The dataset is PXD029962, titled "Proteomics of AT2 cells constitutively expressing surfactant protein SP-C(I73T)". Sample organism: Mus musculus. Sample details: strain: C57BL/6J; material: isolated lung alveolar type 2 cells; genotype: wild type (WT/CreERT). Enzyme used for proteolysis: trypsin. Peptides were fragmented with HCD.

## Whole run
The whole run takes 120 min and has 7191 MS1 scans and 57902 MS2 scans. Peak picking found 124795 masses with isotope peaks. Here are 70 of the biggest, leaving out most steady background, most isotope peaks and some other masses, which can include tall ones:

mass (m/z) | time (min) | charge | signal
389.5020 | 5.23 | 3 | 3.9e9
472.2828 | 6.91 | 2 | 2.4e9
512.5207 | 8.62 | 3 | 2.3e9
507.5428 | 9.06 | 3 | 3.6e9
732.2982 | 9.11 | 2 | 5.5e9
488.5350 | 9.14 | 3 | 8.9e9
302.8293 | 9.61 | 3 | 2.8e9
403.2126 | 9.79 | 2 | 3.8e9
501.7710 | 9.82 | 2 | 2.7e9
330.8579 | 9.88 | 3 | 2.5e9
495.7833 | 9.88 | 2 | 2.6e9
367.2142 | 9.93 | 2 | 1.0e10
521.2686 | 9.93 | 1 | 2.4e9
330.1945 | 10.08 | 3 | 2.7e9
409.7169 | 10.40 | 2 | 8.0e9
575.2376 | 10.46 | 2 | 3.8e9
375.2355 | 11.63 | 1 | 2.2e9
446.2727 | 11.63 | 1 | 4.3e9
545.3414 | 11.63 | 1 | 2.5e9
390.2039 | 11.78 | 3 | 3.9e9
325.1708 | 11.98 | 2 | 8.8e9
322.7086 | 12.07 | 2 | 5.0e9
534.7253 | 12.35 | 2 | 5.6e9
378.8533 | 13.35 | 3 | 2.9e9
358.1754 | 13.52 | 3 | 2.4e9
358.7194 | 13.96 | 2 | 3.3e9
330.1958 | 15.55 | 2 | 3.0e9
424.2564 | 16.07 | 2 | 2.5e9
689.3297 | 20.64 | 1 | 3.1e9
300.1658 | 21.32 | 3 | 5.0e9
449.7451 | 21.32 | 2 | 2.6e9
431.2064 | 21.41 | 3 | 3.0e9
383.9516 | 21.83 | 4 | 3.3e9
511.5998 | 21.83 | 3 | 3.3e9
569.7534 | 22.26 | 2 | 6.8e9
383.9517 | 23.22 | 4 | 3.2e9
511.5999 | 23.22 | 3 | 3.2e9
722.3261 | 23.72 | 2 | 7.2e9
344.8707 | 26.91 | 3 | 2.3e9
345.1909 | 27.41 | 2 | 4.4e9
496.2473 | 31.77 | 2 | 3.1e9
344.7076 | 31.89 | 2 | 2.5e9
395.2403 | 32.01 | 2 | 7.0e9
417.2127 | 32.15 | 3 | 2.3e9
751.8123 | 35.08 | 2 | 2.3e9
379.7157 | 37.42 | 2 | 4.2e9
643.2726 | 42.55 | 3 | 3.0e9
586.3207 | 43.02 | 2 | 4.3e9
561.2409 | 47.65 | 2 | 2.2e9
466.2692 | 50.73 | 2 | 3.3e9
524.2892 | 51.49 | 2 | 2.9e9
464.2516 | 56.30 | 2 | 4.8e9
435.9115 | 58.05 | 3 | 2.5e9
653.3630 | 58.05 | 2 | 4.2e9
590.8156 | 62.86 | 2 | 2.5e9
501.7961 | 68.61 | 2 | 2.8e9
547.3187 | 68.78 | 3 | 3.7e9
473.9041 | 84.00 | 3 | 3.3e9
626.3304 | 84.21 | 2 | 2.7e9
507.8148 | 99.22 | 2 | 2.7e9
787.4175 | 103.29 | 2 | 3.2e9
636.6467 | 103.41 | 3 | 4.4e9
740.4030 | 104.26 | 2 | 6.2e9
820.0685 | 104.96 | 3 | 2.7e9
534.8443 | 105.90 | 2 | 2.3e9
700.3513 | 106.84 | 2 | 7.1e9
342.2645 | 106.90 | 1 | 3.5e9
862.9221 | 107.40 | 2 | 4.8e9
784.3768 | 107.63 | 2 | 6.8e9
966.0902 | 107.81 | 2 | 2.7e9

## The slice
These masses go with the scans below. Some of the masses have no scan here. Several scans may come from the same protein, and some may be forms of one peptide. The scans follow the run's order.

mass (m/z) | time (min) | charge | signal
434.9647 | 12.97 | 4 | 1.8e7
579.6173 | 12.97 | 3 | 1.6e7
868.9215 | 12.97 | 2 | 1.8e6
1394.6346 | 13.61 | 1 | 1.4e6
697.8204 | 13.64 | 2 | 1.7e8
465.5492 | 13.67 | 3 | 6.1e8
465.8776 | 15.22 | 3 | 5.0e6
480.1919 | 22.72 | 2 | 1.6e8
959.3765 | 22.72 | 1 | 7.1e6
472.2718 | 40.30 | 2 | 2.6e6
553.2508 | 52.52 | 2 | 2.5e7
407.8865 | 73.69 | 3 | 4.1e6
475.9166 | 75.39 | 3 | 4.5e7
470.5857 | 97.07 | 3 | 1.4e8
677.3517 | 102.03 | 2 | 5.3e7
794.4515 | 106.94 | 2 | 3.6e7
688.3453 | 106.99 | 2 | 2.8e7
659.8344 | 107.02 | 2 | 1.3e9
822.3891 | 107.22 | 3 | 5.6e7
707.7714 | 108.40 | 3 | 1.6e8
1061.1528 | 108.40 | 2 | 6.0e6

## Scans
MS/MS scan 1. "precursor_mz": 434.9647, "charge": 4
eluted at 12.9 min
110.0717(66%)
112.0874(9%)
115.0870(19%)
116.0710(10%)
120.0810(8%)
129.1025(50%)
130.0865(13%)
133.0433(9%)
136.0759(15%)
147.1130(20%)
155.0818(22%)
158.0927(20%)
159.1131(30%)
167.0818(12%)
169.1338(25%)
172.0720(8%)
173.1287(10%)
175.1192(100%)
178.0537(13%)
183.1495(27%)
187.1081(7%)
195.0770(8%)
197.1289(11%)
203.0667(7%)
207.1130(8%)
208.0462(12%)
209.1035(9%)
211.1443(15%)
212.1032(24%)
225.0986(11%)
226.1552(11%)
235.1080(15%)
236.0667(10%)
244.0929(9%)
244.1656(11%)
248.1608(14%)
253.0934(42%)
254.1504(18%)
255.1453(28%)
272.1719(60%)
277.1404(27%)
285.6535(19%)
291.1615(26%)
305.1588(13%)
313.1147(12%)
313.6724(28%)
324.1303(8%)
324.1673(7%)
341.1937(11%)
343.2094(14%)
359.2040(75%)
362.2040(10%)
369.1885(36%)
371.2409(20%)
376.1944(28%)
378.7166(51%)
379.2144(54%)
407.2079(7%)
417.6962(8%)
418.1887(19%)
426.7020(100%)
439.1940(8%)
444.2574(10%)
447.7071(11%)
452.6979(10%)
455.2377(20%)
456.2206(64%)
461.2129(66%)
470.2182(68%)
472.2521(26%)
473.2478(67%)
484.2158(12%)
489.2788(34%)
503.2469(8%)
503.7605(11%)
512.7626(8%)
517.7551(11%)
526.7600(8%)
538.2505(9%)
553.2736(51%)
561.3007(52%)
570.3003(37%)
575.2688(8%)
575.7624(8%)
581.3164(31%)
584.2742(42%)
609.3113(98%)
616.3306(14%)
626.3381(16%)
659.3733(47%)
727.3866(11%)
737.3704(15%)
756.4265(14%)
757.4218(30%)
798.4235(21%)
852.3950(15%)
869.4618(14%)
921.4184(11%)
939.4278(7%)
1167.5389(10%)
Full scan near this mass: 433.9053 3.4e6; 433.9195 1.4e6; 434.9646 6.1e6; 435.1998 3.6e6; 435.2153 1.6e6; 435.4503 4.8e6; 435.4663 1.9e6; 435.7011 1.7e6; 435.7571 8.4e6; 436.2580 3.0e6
Matched peaks:
| m/z | ion |
|---|---|
| 175.1192 | y1 |
| 272.1719 | y2 |
| 359.2040 | y3 |
| 473.2478 | y4 |
| 570.3003 | y5 |
| 285.6535 | y5 2+ |
| 187.1081 | b2 |
| 343.2094 | b3 |
| 472.2521 | b4 |
| 609.3113 | b5 |
| 305.1588 | b5 2+ |
| 737.3704 | b6 |
| 369.1885 | b6 2+ |
| 852.3950 | b7 |
| 426.7020 | b7 2+ |
| 939.4278 | b8 |
| 470.2182 | b8 2+ |
| 526.7600 | b9 2+ |
| 1167.5389 | b10 |
| 584.2742 | b10 2+ |
| 158.0927 | y1-NH3 |
| 255.1453 | y2-NH3 |
| 341.1937 | y3-H2O |
| 455.2377 | y4-H2O |
| 456.2206 | y4-NH3 |
| 553.2736 | y5-NH3 |
| 277.1404 | y5-NH3 2+ |
| 417.6962 | b7-H2O 2+ |
| 418.1887 | b7-NH3 2+ |
| 921.4184 | b8-H2O |
| 461.2129 | b8-H2O 2+ |
| 517.7551 | b9-H2O 2+ |
| 575.2688 | b10-H2O 2+ |
| 575.7624 | b10-NH3 2+ |
| 159.1131 | a2 |
| 444.2574 | a4 |
| 581.3164 | a5 |
| 203.0667 | internal DS |
| 212.1032 | internal PN |
| 244.0929 | internal QD |
| 110.0717 | H immonium |
| 112.0874 | R-NH3 immonium |
Possible peptides:
1) SVREHQDSLDPNSPR (99%)

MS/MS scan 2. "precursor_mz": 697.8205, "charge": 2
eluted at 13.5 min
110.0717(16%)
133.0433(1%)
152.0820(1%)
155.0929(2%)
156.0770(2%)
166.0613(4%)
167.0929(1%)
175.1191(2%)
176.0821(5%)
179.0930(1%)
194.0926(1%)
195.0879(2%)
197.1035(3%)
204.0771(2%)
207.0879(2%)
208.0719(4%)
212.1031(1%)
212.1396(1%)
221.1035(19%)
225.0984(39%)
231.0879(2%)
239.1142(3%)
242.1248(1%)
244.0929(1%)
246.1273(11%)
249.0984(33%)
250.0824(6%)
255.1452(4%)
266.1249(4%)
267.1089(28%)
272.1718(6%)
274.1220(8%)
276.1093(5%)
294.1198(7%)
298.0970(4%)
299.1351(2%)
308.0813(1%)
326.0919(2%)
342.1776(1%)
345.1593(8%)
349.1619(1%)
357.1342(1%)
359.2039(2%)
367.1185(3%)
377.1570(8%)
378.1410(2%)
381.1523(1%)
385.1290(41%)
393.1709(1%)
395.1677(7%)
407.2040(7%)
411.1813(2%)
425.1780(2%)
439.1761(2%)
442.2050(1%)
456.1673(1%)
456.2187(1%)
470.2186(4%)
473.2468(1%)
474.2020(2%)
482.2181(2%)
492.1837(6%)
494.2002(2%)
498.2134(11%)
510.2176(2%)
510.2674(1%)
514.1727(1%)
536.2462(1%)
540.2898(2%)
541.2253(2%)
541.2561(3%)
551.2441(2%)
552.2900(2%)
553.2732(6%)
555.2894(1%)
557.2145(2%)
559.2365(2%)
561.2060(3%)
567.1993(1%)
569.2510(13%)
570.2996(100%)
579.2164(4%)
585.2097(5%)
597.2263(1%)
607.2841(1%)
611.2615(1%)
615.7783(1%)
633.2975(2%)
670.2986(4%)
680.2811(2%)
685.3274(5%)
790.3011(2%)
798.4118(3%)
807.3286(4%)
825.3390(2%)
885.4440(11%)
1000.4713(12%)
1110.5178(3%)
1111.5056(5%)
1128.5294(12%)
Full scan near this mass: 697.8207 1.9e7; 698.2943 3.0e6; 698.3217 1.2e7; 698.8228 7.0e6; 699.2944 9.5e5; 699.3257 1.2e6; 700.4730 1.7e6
Relative to scan 1, the neutral mass is about 342.20 Da lighter. Recurring here: that scan's y1, y2, y3, y4 and y5. Shifted by that mass: scan 1's b5 to 267.1089 (b2 here), b6 to 395.1677 (b3 here), b8 to 597.2263 (b5 here), b10 to 825.3390 (b7 here).
Matched peaks:
| m/z | ion |
|---|---|
| 175.1191 | y1 |
| 272.1718 | y2 |
| 359.2039 | y3 |
| 473.2468 | y4 |
| 570.2996 | y5 |
| 685.3274 | y6 |
| 798.4118 | y7 |
| 885.4440 | y8 |
| 1000.4713 | y9 |
| 1128.5294 | y10 |
| 633.2975 | y11 2+ |
| 267.1089 | b2 |
| 395.1677 | b3 |
| 597.2263 | b5 |
| 825.3390 | b7 |
| 255.1452 | y2-NH3 |
| 342.1776 | y3-NH3 |
| 456.2187 | y4-NH3 |
| 552.2900 | y5-H2O |
| 553.2732 | y5-NH3 |
| 1110.5178 | y10-H2O |
| 1111.5056 | y10-NH3 |
| 249.0984 | b2-H2O |
| 377.1570 | b3-H2O |
| 378.1410 | b3-NH3 |
| 492.1837 | b4-H2O |
| 579.2164 | b5-H2O |
| 807.3286 | b7-H2O |
| 239.1142 | a2 |
| 212.1031 | internal PN |
| 244.0929 | internal QD |
| 266.1249 | internal HQ |
| 299.1351 | internal PNS |
| 381.1523 | internal HQD |
| 110.0717 | H immonium |
Possible peptides:
1) EHQDSLDPNSPR (99%)

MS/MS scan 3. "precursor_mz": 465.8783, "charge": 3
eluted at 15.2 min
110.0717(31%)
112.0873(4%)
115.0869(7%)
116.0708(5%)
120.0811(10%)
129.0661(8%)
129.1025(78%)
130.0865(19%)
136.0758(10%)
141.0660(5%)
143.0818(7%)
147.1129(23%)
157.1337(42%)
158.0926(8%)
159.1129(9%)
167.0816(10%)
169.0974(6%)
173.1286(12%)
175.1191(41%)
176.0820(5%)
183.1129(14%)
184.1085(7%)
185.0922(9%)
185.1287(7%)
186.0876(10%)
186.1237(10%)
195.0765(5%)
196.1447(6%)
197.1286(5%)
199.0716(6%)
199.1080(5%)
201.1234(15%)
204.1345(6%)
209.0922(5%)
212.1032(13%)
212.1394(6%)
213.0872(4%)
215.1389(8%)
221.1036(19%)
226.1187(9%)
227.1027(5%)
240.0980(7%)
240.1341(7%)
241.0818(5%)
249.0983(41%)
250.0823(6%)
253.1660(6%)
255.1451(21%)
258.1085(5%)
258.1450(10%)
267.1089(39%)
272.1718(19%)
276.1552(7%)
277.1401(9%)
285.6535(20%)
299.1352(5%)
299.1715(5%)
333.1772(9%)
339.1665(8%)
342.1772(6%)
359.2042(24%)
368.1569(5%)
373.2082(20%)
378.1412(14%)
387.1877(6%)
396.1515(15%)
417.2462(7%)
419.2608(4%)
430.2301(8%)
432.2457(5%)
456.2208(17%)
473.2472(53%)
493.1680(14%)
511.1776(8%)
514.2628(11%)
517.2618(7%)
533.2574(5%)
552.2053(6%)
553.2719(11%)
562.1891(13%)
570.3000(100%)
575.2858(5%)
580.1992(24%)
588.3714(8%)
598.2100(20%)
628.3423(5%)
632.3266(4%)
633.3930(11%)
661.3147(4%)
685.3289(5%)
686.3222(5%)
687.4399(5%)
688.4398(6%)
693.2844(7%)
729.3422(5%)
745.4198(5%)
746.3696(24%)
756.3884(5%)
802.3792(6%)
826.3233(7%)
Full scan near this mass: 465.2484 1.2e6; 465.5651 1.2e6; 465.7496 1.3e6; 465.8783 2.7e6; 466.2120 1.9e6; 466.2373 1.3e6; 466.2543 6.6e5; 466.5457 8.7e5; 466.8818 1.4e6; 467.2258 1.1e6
Relative to scan 2, this peptide measures about 0.99 Da heavier. Recurring here: scan 2's b2, y1, y2, y3, y4, y5 and y6. Moved by the same mass: scan 2's b3 to 396.1515, b5 to 598.2100, b7 to 826.3233.
Matched peaks:
| m/z | ion |
|---|---|
| 175.1191 | y1 |
| 272.1718 | y2 |
| 359.2042 | y3 |
| 473.2472 | y4 |
| 570.3000 | y5 |
| 285.6535 | y5 2+ |
| 685.3289 | y6 |
| 267.1089 | b2 |
| 396.1515 | b3 |
| 511.1776 | b4 |
| 598.2100 | b5 |
| 826.3233 | b7 |
| 158.0926 | y1-NH3 |
| 255.1451 | y2-NH3 |
| 342.1772 | y3-NH3 |
| 456.2208 | y4-NH3 |
| 553.2719 | y5-NH3 |
| 277.1401 | y5-NH3 2+ |
| 249.0983 | b2-H2O |
| 378.1412 | b3-H2O |
| 493.1680 | b4-H2O |
| 580.1992 | b5-H2O |
| 693.2844 | b6-H2O |
| 368.1569 | a3 |
| 167.0816 | internal SP-H2O |
| 173.1286 | internal SL-CO |
| 183.1129 | internal SL-H2O |
| 184.1085 | internal PN-CO |
| 185.0922 | internal SP |
| 201.1234 | internal SL |
| 212.1032 | internal PN |
| 213.0872 | internal DP |
| 299.1352 | internal PNS |
| 110.0717 | H immonium |
| 112.0873 | R-NH3 immonium |
Possible peptides:
1) EHQ[+0.9840]DSLDPNSPR (99%)

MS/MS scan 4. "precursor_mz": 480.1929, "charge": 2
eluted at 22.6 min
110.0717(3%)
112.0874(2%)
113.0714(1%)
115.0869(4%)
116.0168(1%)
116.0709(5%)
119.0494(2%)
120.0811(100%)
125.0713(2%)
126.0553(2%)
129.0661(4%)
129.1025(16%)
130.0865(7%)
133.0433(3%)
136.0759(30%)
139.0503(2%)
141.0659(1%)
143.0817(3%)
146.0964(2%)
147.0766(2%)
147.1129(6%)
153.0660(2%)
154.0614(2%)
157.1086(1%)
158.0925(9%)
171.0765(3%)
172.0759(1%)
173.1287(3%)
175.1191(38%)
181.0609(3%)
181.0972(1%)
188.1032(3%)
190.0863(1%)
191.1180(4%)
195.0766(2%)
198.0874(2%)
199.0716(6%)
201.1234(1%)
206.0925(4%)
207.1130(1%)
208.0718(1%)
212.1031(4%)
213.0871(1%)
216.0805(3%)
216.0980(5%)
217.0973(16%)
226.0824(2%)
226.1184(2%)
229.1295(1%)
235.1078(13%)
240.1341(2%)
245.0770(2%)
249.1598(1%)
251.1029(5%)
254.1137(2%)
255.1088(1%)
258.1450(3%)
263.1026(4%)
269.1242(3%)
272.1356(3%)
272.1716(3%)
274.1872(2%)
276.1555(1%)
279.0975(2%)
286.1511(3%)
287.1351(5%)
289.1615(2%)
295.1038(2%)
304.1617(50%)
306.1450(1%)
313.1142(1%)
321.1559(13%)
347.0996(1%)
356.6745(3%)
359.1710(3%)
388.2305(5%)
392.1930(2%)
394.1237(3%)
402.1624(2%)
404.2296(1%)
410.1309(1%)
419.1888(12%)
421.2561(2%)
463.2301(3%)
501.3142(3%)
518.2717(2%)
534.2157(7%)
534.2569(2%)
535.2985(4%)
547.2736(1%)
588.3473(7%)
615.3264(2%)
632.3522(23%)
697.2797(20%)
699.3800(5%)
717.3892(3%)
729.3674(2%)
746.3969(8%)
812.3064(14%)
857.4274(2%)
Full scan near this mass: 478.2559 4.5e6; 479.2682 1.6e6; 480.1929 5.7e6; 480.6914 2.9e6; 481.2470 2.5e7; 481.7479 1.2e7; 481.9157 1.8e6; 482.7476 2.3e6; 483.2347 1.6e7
Matched peaks:
| m/z | ion |
|---|---|
| 175.1191 | y1 |
| 304.1617 | y2 |
| 419.1888 | y3 |
| 534.2157 | y4 |
| 697.2797 | y5 |
| 812.3064 | y6 |
| 263.1026 | b2 |
| 157.1086 | y1-H2O |
| 158.0925 | y1-NH3 |
| 286.1511 | y2-H2O |
| 287.1351 | y2-NH3 |
| 402.1624 | y3-NH3 |
| 235.1078 | a2 |
| 245.0770 | internal DE |
| 251.1029 | internal DY-CO |
| 279.0975 | internal DY |
| 394.1237 | internal DYD |
| 112.0874 | R-NH3 immonium |
| 120.0811 | F immonium |
| 136.0759 | Y immonium |
Possible peptides:
1) FDYDDER (99%)

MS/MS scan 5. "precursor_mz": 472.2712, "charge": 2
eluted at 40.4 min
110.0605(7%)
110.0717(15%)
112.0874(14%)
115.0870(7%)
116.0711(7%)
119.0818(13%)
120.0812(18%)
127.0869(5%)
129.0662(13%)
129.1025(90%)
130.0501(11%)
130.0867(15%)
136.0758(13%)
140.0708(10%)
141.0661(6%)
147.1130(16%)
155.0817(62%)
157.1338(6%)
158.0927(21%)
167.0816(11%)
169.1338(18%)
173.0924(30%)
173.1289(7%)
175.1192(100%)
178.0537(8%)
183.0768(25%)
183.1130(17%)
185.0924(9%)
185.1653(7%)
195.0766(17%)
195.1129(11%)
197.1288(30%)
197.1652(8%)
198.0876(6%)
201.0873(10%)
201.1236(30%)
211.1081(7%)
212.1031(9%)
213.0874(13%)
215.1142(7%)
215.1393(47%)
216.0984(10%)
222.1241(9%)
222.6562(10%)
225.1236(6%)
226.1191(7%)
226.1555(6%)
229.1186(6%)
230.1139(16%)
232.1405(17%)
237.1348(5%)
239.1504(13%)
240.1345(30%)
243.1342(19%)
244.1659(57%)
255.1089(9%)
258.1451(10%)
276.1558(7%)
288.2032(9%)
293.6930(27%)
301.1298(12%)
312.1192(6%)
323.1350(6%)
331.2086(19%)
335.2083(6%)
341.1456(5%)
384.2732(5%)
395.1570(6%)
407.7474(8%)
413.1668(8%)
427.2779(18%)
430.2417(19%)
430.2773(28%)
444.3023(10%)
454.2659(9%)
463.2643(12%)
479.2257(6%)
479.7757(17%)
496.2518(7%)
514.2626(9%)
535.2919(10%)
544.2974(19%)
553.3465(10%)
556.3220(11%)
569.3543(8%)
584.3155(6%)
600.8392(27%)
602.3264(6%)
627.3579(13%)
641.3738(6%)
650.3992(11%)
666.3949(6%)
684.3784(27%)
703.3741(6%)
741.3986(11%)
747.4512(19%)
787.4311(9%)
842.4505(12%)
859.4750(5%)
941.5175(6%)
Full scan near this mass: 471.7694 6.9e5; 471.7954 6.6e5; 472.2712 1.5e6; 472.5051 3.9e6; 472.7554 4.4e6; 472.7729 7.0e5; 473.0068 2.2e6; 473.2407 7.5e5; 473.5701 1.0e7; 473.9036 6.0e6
Matched peaks:
| m/z | ion |
|---|---|
| 175.1192 | y1 |
| 232.1405 | y2 |
| 331.2086 | y3 |
| 430.2773 | y4 |
| 293.6930 | y5 2+ |
| 407.7474 | y7 2+ |
| 243.1342 | b2 |
| 514.2626 | b4 |
| 158.0927 | y1-NH3 |
| 215.1142 | y2-NH3 |
| 569.3543 | y5-NH3 |
| 684.3784 | y6-NH3 |
| 225.1236 | b2-H2O |
| 496.2518 | b4-H2O |
| 215.1393 | a2 |
| 463.2643 | prec-H2O 2+ |
| 112.0874 | R-NH3 immonium |
Possible peptides:
1) EIDRVVGR (99%)

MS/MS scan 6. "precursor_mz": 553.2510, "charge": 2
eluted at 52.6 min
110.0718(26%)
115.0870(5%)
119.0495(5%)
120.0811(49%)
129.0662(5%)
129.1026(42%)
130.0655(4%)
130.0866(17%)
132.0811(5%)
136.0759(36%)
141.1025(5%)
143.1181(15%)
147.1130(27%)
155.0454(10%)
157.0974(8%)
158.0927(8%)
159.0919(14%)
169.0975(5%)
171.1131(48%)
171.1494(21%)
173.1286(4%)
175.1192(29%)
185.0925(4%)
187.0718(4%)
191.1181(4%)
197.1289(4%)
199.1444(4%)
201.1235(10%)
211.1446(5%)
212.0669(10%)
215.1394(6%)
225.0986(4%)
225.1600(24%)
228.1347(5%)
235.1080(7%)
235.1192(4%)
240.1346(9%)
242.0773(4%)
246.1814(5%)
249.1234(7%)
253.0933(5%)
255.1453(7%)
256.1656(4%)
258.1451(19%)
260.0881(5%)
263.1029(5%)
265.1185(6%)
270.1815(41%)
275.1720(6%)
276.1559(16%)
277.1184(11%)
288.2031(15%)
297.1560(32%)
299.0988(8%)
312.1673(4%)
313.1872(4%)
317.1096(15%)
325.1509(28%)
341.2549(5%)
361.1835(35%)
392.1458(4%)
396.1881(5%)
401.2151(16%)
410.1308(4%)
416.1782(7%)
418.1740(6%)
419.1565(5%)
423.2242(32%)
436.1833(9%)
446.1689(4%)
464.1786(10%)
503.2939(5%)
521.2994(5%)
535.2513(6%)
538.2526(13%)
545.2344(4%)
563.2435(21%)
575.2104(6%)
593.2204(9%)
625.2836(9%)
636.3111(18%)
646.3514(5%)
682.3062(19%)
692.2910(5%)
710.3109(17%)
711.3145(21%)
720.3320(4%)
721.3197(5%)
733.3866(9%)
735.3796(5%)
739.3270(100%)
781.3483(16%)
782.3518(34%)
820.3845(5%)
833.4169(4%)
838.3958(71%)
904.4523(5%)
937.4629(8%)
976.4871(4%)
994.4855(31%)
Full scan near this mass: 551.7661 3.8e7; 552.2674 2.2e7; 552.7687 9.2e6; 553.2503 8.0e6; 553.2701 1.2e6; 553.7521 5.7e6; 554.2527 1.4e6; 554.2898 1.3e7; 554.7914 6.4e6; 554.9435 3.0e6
Matched peaks:
| m/z | ion |
|---|---|
| 175.1192 | y1 |
| 361.1835 | y3 |
| 563.2435 | y5 |
| 710.3109 | y6 |
| 781.3483 | y7 |
| 155.0454 | b2 |
| 212.0669 | b3 |
| 325.1509 | b4 |
| 396.1881 | b5 |
| 158.0927 | y1-NH3 |
| 545.2344 | y5-H2O |
| 297.1560 | a4 |
| 120.0811 | F immonium |
Possible peptides:
1) GN[-17.0265]GIAFSDGER (70%)

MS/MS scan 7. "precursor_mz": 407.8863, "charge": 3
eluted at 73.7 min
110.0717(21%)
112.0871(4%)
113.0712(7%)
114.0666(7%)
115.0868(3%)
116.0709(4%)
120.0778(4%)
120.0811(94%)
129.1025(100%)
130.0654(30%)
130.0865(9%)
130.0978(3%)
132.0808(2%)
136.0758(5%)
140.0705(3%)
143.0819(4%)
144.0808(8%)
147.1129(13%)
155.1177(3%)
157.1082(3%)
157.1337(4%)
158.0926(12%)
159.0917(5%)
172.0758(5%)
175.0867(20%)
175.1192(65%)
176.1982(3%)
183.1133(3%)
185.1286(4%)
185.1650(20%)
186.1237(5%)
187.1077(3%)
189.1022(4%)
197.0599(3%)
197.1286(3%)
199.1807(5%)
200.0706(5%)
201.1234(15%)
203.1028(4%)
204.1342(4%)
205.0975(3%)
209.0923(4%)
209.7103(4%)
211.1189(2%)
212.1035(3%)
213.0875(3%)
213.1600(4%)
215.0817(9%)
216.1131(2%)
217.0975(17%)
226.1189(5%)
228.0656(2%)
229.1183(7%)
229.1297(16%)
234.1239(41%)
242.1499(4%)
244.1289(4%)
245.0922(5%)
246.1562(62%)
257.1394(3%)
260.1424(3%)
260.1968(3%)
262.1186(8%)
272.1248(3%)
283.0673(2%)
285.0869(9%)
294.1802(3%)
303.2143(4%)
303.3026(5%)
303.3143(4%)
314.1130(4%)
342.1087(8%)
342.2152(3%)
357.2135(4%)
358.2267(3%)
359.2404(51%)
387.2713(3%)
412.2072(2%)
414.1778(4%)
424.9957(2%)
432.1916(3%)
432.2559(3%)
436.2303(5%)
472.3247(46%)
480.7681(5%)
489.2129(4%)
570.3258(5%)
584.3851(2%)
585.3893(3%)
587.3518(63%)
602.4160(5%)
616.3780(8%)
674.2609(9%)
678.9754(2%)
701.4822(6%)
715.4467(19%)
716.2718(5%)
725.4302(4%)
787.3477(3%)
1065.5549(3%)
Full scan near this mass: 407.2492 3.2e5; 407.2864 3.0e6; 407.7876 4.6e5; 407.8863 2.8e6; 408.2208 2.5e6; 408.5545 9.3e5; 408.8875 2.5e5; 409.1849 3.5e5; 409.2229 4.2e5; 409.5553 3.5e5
Matched peaks:
| m/z | ion |
|---|---|
| 175.1192 | y1 |
| 246.1562 | y2 |
| 359.2404 | y3 |
| 472.3247 | y4 |
| 587.3518 | y5 |
| 294.1802 | y5 2+ |
| 715.4467 | y6 |
| 358.2267 | y6 2+ |
| 480.7681 | y9 2+ |
| 262.1186 | b2 |
| 157.1082 | y1-H2O |
| 158.0926 | y1-NH3 |
| 229.1297 | y2-NH3 |
| 342.2152 | y3-NH3 |
| 570.3258 | y5-NH3 |
| 245.0922 | b2-NH3 |
| 234.1239 | a2 |
| 157.1337 | internal IA-CO |
| 185.1286 | internal IA |
| 201.1234 | internal DL-CO |
| 205.0975 | internal FG |
| 229.1183 | internal DL |
| 244.1289 | internal KD |
| 260.1424 | internal MK |
| 357.2135 | internal KDL |
| 432.1916 | internal GMKD |
| 112.0871 | R-NH3 immonium |
| 120.0811 | F immonium |
Possible peptides:
1) NFGGMKDLIAR (99%)

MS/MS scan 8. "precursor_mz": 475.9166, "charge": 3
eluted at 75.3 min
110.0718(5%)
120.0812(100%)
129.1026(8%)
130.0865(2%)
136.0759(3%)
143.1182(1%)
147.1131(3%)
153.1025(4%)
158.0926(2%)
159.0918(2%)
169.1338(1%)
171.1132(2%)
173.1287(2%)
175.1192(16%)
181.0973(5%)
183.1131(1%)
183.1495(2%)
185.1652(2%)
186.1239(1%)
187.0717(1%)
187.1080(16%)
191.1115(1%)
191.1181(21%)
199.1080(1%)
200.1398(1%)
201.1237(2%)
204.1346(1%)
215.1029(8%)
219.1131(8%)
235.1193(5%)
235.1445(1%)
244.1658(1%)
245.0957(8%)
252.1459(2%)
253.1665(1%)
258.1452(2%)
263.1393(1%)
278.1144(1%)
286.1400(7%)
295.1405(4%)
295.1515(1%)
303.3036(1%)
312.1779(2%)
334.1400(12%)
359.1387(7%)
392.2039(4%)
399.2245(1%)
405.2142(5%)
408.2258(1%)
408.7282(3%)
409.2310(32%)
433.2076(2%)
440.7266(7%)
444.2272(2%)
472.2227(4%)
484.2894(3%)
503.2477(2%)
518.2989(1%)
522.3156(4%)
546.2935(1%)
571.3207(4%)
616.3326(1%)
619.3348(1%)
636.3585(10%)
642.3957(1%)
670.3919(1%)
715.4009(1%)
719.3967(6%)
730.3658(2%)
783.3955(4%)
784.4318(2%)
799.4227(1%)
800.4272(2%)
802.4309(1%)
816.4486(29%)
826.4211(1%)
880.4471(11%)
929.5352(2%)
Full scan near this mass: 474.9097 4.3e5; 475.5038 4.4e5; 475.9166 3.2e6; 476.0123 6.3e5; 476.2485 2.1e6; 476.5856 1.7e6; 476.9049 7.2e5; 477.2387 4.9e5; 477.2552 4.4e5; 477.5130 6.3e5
Matched peaks:
| m/z | ion |
|---|---|
| 175.1192 | y1 |
| 312.1779 | y2 |
| 409.2310 | y3 |
| 522.3156 | y4 |
| 636.3585 | y5 |
| 783.3955 | y6 |
| 392.2039 | y6 2+ |
| 880.4471 | y7 |
| 440.7266 | y7 2+ |
| 219.1131 | b2 |
| 334.1400 | b3 |
| 433.2076 | b4 |
| 546.2935 | b5 |
| 158.0926 | y1-NH3 |
| 295.1515 | y2-NH3 |
| 619.3348 | y5-NH3 |
| 719.3967 | y6-CH4SO |
| 816.4486 | y7-CH4SO |
| 408.7282 | y7-CH4SO 2+ |
| 929.5352 | y8-CH4SO |
| 191.1181 | a2 |
| 405.2142 | a4 |
| 518.2989 | a5 |
| 187.0717 | internal AD |
| 187.1080 | internal DV-CO |
| 215.1029 | internal DV |
| 235.1193 | internal PH |
| 245.0957 | internal PM[+15.9949] |
| 286.1400 | internal ADV |
| 359.1387 | internal PM[+15.9949]N |
| 399.2245 | internal ADVI |
| 472.2227 | internal IPM[+15.9949]N |
| 110.0718 | H immonium |
| 120.0812 | F immonium |
Possible peptides:
1) FADVIPM[+15.9949]NLPHR (99%)

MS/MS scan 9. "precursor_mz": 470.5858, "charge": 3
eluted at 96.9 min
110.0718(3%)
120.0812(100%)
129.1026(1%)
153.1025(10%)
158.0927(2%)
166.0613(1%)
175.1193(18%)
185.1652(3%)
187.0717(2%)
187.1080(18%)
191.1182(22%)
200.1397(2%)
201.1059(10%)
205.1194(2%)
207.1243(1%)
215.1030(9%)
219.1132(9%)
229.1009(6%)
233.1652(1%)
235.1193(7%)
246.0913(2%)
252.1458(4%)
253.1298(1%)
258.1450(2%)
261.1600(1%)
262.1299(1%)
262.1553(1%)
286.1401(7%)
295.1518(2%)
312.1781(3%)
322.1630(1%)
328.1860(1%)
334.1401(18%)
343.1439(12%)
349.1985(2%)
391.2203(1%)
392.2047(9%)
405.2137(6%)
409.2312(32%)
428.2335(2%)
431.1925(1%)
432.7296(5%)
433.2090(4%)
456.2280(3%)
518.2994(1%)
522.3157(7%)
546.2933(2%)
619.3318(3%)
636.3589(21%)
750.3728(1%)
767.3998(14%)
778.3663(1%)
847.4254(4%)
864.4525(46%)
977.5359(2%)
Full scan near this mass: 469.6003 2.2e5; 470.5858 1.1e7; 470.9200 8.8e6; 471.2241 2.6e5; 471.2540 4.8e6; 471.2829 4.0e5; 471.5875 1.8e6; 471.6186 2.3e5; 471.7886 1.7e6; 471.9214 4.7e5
Compared with scan 8, the neutral mass is about 15.99 Da lighter. The peaks in common include scan 8's b3, b4, b5, y1, y2, y3, y4 and y5. Shifted by that mass, divided by the ion's charge: scan 8's y6 to 767.3998, y7 to 864.4525, y7 2+ to 432.7296.
Matched peaks:
| m/z | ion |
|---|---|
| 175.1193 | y1 |
| 312.1781 | y2 |
| 409.2312 | y3 |
| 205.1194 | y3 2+ |
| 522.3157 | y4 |
| 636.3589 | y5 |
| 767.3998 | y6 |
| 864.4525 | y7 |
| 432.7296 | y7 2+ |
| 977.5359 | y8 |
| 219.1132 | b2 |
| 334.1401 | b3 |
| 433.2090 | b4 |
| 546.2933 | b5 |
| 158.0927 | y1-NH3 |
| 295.1518 | y2-NH3 |
| 391.2203 | y3-H2O |
| 392.2047 | y3-NH3 |
| 619.3318 | y5-NH3 |
| 750.3728 | y6-NH3 |
| 847.4254 | y7-NH3 |
| 191.1182 | a2 |
| 405.2137 | a4 |
| 518.2994 | a5 |
| 187.0717 | internal AD |
| 187.1080 | internal DV-CO |
| 201.1059 | internal PM-CO |
| 207.1243 | internal PH-CO |
| 215.1030 | internal DV |
| 229.1009 | internal PM |
| 235.1193 | internal PH |
| 246.0913 | internal MN |
| 286.1401 | internal ADV |
| 328.1860 | internal DVI |
| 343.1439 | internal PMN |
| 456.2280 | internal IPMN |
| 110.0718 | H immonium |
| 120.0812 | F immonium |
Possible peptides:
1) FADVIPMNLPHR (99%)

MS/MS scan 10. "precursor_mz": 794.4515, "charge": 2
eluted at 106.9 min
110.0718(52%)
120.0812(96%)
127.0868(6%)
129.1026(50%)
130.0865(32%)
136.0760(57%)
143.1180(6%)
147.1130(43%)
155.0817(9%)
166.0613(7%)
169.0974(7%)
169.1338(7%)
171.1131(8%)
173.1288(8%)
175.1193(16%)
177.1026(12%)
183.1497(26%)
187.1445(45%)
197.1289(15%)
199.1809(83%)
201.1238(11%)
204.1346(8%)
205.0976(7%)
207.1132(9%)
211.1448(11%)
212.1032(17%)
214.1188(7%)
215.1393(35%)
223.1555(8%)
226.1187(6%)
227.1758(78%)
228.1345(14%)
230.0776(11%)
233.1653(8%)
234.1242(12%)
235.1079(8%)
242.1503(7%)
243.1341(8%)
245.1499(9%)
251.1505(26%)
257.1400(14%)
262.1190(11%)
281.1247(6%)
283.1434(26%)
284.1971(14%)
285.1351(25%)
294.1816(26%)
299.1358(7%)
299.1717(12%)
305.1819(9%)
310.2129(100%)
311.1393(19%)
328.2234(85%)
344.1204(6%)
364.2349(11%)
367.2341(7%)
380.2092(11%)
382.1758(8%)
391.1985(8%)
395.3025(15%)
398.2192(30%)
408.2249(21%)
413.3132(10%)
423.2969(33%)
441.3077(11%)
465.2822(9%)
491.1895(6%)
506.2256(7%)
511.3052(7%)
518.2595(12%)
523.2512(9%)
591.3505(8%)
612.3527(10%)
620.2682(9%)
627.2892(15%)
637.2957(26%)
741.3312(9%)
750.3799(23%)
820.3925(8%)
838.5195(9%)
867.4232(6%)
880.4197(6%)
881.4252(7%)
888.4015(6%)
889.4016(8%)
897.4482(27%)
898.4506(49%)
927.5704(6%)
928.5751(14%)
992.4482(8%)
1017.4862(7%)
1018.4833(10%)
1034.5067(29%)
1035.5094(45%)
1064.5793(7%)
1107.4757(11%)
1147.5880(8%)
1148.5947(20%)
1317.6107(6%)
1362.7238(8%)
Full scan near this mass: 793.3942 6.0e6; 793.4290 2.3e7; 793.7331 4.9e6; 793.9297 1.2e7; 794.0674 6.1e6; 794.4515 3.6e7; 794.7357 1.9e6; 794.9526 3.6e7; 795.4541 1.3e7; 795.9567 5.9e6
Matched peaks:
| m/z | ion |
|---|---|
| 147.1130 | y1 |
| 294.1816 | y2 |
| 408.2249 | y3 |
| 523.2512 | y4 |
| 637.2957 | y5 |
| 750.3799 | y6 |
| 897.4482 | y7 |
| 1034.5067 | y8 |
| 1147.5880 | y9 |
| 227.1758 | b2 |
| 328.2234 | b3 |
| 441.3077 | b4 |
| 838.5195 | b7 |
| 129.1026 | y1-H2O |
| 130.0865 | y1-NH3 |
| 391.1985 | y3-NH3 |
| 506.2256 | y4-NH3 |
| 620.2682 | y5-NH3 |
| 880.4197 | y7-NH3 |
| 1017.4862 | y8-NH3 |
| 310.2129 | b3-H2O |
| 423.2969 | b4-H2O |
| 199.1809 | a2 |
| 413.3132 | a4 |
| 187.1445 | internal LT-CO |
| 197.1289 | internal LT-H2O |
| 215.1393 | internal LT |
| 223.1555 | internal IH-CO |
| 228.1345 | internal IN |
| 230.0776 | internal ND |
| 234.1242 | internal NF-CO |
| 251.1505 | internal IH |
| 257.1400 | internal HF-CO |
| 262.1190 | internal NF |
| 285.1351 | internal HF |
| 344.1204 | internal NDN |
| 364.2349 | internal IIH |
| 398.2192 | internal IHF |
| 465.2822 | internal TIIH |
| 491.1895 | internal NDNF |
| 511.3052 | internal IIHF |
| 110.0718 | H immonium |
| 120.0812 | F immonium |
Possible peptides:
1) LLTIIHFINDNFK (99%)

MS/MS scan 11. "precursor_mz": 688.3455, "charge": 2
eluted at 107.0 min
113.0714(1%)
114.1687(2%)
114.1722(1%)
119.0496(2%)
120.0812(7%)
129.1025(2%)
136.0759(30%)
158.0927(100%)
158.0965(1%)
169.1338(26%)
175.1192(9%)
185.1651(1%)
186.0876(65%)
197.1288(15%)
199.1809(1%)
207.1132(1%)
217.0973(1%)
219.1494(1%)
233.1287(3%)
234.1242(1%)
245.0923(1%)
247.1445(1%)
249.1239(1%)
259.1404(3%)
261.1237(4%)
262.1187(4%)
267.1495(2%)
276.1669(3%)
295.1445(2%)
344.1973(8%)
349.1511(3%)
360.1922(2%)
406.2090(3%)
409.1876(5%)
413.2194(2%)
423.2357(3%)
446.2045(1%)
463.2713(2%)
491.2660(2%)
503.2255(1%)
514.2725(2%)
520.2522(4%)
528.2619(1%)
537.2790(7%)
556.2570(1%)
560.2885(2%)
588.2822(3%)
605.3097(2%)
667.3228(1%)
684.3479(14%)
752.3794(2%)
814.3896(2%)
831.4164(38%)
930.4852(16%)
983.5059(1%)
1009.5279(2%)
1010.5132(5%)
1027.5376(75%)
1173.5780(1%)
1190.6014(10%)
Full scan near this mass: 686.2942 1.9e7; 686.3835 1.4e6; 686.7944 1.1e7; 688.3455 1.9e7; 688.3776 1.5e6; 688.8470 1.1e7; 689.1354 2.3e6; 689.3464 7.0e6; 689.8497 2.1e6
Matched peaks:
| m/z | ion |
|---|---|
| 175.1192 | y1 |
| 276.1669 | y2 |
| 423.2357 | y3 |
| 537.2790 | y4 |
| 684.3479 | y5 |
| 831.4164 | y6 |
| 930.4852 | y7 |
| 1027.5376 | y8 |
| 514.2725 | y8 2+ |
| 1190.6014 | y9 |
| 186.0876 | b2 |
| 349.1511 | b3 |
| 446.2045 | b4 |
| 259.1404 | y2-NH3 |
| 406.2090 | y3-NH3 |
| 520.2522 | y4-NH3 |
| 667.3228 | y5-NH3 |
| 814.3896 | y6-NH3 |
| 1009.5279 | y8-H2O |
| 1010.5132 | y8-NH3 |
| 1173.5780 | y9-NH3 |
| 158.0927 | a2 |
| 169.1338 | internal PV-CO |
| 197.1288 | internal PV |
| 219.1494 | internal VF-CO |
| 233.1287 | internal YP-CO |
| 234.1242 | internal FN-CO |
| 247.1445 | internal VF |
| 249.1239 | internal FT |
| 261.1237 | internal YP |
| 262.1187 | internal FN |
| 267.1495 | internal FF-CO |
| 295.1445 | internal FF |
| 344.1973 | internal PVF |
| 360.1922 | internal YPV |
| 409.1876 | internal FFN |
| 491.2660 | internal PVFF |
| 556.2570 | internal FFNF |
| 605.3097 | internal PVFFN |
| 752.3794 | internal PVFFNF |
| 120.0812 | F immonium |
| 136.0759 | Y immonium |
Possible peptides:
1) [+57.0215]-GAYPVFFNFTR (75%)

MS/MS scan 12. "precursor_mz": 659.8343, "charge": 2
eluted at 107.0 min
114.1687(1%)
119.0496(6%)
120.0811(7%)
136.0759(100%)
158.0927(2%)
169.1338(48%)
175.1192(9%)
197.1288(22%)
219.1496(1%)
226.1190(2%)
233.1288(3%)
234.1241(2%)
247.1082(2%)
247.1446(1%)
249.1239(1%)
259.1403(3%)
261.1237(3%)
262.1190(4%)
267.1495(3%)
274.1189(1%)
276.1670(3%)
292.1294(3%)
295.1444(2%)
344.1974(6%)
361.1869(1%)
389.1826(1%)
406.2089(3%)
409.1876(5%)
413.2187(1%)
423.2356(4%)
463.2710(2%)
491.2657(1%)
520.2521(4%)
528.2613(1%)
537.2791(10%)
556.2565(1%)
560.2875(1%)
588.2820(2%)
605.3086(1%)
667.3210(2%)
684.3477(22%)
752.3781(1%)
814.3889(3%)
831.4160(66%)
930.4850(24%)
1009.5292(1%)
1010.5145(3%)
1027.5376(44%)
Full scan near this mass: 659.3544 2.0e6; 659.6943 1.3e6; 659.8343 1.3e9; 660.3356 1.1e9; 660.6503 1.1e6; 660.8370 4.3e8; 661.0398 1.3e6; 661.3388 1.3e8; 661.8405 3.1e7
Matched peaks:
| m/z | ion |
|---|---|
| 175.1192 | y1 |
| 276.1670 | y2 |
| 423.2356 | y3 |
| 537.2791 | y4 |
| 684.3477 | y5 |
| 831.4160 | y6 |
| 930.4850 | y7 |
| 1027.5376 | y8 |
| 292.1294 | b3 |
| 389.1826 | b4 |
| 158.0927 | y1-NH3 |
| 259.1403 | y2-NH3 |
| 406.2089 | y3-NH3 |
| 520.2521 | y4-NH3 |
| 667.3210 | y5-NH3 |
| 814.3889 | y6-NH3 |
| 1009.5292 | y8-H2O |
| 1010.5145 | y8-NH3 |
| 274.1189 | b3-H2O |
| 361.1869 | a4 |
| 169.1338 | internal PV-CO |
| 197.1288 | internal PV |
| 219.1496 | internal VF-CO |
| 233.1288 | internal YP-CO |
| 234.1241 | internal FN-CO |
| 247.1446 | internal VF |
| 249.1239 | internal FT |
| 261.1237 | internal YP |
| 262.1190 | internal FN |
| 267.1495 | internal FF-CO |
| 295.1444 | internal FF |
| 344.1974 | internal PVF |
| 409.1876 | internal FFN |
| 491.2657 | internal PVFF |
| 556.2565 | internal FFNF |
| 605.3086 | internal PVFFN |
| 752.3781 | internal PVFFNF |
| 120.0811 | F immonium |
| 136.0759 | Y immonium |
Possible peptides:
1) GAYPVFFNFTR (99%)

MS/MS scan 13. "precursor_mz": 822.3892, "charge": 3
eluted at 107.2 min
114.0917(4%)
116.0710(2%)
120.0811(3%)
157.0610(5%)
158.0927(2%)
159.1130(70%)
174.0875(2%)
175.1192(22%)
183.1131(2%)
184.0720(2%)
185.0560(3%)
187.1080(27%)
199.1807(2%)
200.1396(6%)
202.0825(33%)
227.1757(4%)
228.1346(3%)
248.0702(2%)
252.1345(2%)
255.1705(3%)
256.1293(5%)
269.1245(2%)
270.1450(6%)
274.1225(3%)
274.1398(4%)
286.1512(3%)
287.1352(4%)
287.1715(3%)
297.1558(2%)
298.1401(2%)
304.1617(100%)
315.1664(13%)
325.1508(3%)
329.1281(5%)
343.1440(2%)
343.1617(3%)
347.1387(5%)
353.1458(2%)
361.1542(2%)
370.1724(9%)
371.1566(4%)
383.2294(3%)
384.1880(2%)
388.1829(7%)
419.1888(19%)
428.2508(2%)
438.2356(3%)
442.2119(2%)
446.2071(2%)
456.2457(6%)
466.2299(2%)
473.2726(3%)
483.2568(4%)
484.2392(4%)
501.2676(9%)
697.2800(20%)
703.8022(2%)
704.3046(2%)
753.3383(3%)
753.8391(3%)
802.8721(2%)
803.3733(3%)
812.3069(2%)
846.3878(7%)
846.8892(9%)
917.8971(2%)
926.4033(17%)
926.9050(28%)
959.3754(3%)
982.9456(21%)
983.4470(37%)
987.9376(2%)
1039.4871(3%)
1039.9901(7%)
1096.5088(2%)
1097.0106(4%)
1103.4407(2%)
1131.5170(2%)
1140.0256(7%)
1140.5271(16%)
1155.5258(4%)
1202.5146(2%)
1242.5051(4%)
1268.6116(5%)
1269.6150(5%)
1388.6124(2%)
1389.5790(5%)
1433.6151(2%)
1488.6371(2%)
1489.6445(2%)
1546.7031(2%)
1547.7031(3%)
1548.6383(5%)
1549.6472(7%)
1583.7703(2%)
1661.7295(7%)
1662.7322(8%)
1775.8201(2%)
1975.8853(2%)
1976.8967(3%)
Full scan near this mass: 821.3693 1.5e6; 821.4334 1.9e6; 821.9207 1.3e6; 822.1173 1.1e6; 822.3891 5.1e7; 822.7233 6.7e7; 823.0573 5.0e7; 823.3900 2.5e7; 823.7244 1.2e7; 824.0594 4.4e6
Against scan 4, this peptide measures about 1505.77 Da heavier. Recurring here: scan 4's y1, y2, y3, y5 and y6.
Matched peaks:
| m/z | ion |
|---|---|
| 175.1192 | y1 |
| 304.1617 | y2 |
| 419.1888 | y3 |
| 697.2800 | y5 |
| 812.3069 | y6 |
| 959.3754 | y7 |
| 1202.5146 | y9 |
| 703.8022 | y11 2+ |
| 753.3383 | y12 2+ |
| 802.8721 | y13 2+ |
| 846.3878 | y14 2+ |
| 926.4033 | y15 2+ |
| 982.9456 | y16 2+ |
| 1039.4871 | y17 2+ |
| 1096.5088 | y18 2+ |
| 1140.0256 | y19 2+ |
| 187.1080 | b2 |
| 274.1398 | b3 |
| 388.1829 | b4 |
| 501.2676 | b5 |
| 158.0927 | y1-NH3 |
| 286.1512 | y2-H2O |
| 287.1352 | y2-NH3 |
| 1242.5051 | y10-NH3 |
| 1389.5790 | y11-NH3 |
| 1488.6371 | y12-NH3 |
| 917.8971 | y15-NH3 2+ |
| 1131.5170 | y19-NH3 2+ |
| 256.1293 | b3-H2O |
| 370.1724 | b4-H2O |
| 371.1566 | b4-NH3 |
| 483.2568 | b5-H2O |
| 484.2392 | b5-NH3 |
| 159.1130 | a2 |
| 473.2726 | a5 |
| 174.0875 | internal SN-CO |
| 184.0720 | internal SN-H2O |
| 199.1807 | internal II-CO |
| 200.1396 | internal NI-CO |
| 202.0825 | internal SN |
| 227.1757 | internal II |
| 228.1346 | internal NI |
| 248.0702 | internal C[+57.0215]S |
| 274.1225 | internal IC[+57.0215] |
| 297.1558 | internal SNI-H2O |
| 315.1664 | internal SNI |
| 329.1281 | internal C[+57.0215]SV-H2O |
| 343.1440 | internal IC[+57.0215]S-H2O |
| 347.1387 | internal C[+57.0215]SV |
| 361.1542 | internal IC[+57.0215]S |
| 428.2508 | internal SNII |
| 446.2071 | internal C[+57.0215]SVV |
| 120.0811 | F immonium |
| 704.3046 | y11 2+ 13C |
| 753.8391 | y12 2+ 13C |
| 803.3733 | y13 2+ 13C |
| 846.8892 | y14 2+ 13C |
| 926.9050 | y15 2+ 13C |
| 983.4470 | y16 2+ 13C |
| 1039.9901 | y17 2+ 13C |
| 1097.0106 | y18 2+ 13C |
| 1140.5271 | y19 2+ 13C |
| 1489.6445 | y12-NH3 13C |
Possible peptides:
1) SVSNIIC[+57.0215]SVVFGSRFDYDDER (99%)

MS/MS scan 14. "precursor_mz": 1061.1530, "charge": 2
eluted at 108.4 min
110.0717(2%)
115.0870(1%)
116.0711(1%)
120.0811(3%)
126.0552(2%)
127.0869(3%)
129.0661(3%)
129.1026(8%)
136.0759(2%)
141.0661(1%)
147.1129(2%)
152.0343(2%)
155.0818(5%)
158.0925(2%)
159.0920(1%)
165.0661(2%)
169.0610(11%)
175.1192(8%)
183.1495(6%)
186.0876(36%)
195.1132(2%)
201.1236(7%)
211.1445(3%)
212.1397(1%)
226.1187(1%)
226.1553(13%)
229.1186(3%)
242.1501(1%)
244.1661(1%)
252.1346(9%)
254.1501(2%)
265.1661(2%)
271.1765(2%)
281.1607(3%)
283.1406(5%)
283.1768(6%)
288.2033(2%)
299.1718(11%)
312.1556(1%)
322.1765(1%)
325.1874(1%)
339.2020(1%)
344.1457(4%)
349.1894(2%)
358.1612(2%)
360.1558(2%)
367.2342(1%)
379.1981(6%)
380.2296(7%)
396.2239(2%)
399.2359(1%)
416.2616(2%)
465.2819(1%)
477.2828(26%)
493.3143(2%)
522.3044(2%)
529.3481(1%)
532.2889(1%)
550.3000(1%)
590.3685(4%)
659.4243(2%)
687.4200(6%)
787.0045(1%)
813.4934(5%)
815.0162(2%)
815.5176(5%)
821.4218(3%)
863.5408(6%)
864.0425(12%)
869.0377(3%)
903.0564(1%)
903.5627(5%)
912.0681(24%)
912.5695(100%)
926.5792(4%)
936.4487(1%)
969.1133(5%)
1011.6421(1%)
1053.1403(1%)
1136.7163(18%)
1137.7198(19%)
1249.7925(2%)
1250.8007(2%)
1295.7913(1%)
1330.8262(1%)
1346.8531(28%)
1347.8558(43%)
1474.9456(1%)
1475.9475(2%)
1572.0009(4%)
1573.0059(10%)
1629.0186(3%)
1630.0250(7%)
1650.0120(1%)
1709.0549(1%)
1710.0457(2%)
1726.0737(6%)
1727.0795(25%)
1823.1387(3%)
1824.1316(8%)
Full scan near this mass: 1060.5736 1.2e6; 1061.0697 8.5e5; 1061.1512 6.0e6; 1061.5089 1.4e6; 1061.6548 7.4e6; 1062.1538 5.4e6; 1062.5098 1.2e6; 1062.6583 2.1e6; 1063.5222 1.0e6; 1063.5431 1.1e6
Matched peaks:
| m/z | ion |
|---|---|
| 175.1192 | y1 |
| 288.2033 | y2 |
| 416.2616 | y3 |
| 529.3481 | y4 |
| 813.4934 | y7 |
| 926.5792 | y8 |
| 1136.7163 | y10 |
| 1249.7925 | y11 |
| 1346.8531 | y12 |
| 1474.9456 | y13 |
| 1572.0009 | y14 |
| 1629.0186 | y15 |
| 815.0162 | y15 2+ |
| 1726.0737 | y16 |
| 863.5408 | y16 2+ |
| 1823.1387 | y17 |
| 912.0681 | y17 2+ |
| 186.0876 | b2 |
| 299.1718 | b3 |
| 396.2239 | b4 |
| 550.3000 | b6 |
| 399.2359 | y3-NH3 |
| 1709.0549 | y16-NH3 |
| 903.5627 | y17-NH3 2+ |
| 169.0610 | b2-NH3 |
| 281.1607 | b3-H2O |
| 379.1981 | b4-NH3 |
| 532.2889 | b6-H2O |
| 158.0925 | a2 |
| 271.1765 | a3 |
| 522.3044 | a6 |
| 252.1346 | internal PPG |
| 283.1768 | internal GPK |
| 339.2020 | internal QLP |
| 349.1894 | internal PPGP |
| 380.2296 | internal PGPK |
| 477.2828 | internal PPGPK |
| 590.3685 | internal PGPKPL |
| 1137.7198 | y10 13C |
| 1250.8007 | y11 13C |
| 1347.8558 | y12 13C |
| 1475.9475 | y13 13C |
| 1710.0457 | y16-NH3 13C |
Possible peptides:
1) GQLPPGPKPLPILGNLLQLR (99%)

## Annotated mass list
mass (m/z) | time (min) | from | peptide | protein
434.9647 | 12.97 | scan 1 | SVREHQDSLDPNSPR | Cyp2f2
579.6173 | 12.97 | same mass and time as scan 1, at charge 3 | SVREHQDSLDPNSPR | Cyp2f2
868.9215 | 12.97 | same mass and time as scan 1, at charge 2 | SVREHQDSLDPNSPR | Cyp2f2
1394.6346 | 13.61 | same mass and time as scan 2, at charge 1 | EHQDSLDPNSPR | Cyp2f2
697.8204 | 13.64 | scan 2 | EHQDSLDPNSPR | Cyp2f2
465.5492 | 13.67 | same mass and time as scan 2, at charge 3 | EHQDSLDPNSPR | Cyp2f2
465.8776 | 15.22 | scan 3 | EHQ[+0.9840]DSLDPNSPR | Cyp2f2
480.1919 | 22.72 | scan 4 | FDYDDER | Cyp2f2
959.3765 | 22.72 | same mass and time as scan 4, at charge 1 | FDYDDER | Cyp2f2
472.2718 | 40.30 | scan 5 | EIDRVVGR | Cyp2f2 (or a close relative)
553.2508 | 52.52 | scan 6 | GN[-17.0265]GIAFSDGER (uncertain) | Cyp2f2, if the peptide is right
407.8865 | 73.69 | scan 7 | NFGGMKDLIAR | Cyp2f2
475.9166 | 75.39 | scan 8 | FADVIPM[+15.9949]NLPHR | Cyp2f2
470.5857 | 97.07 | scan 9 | FADVIPMNLPHR | Cyp2f2
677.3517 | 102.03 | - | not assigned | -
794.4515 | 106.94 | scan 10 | LLTIIHFINDNFK | Cyp2f2
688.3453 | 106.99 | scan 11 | [+57.0215]-GAYPVFFNFTR (uncertain) | Cyp2f2, if the peptide is right
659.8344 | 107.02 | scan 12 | GAYPVFFNFTR | Cyp2f2
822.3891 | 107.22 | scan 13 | SVSNIIC[+57.0215]SVVFGSRFDYDDER | Cyp2f2
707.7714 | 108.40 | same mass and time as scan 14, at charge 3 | GQLPPGPKPLPILGNLLQLR | Cyp2f2
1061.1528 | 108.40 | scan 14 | GQLPPGPKPLPILGNLLQLR | Cyp2f2

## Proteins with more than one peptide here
- Scans 1, 2, 3, 4, 5, 7, 8, 9, 10, 12, 13 and 14: 10 peptides of Cytochrome P450 2F2 (Cyp2f2, P33267). These scans cover residues 28-47, 99-109, 174-207, 237-262, 327-334 and 359-370 of its 491 residues. 1 of the peptides could also come from a close relative. Scans 6 and 11 may belong here too.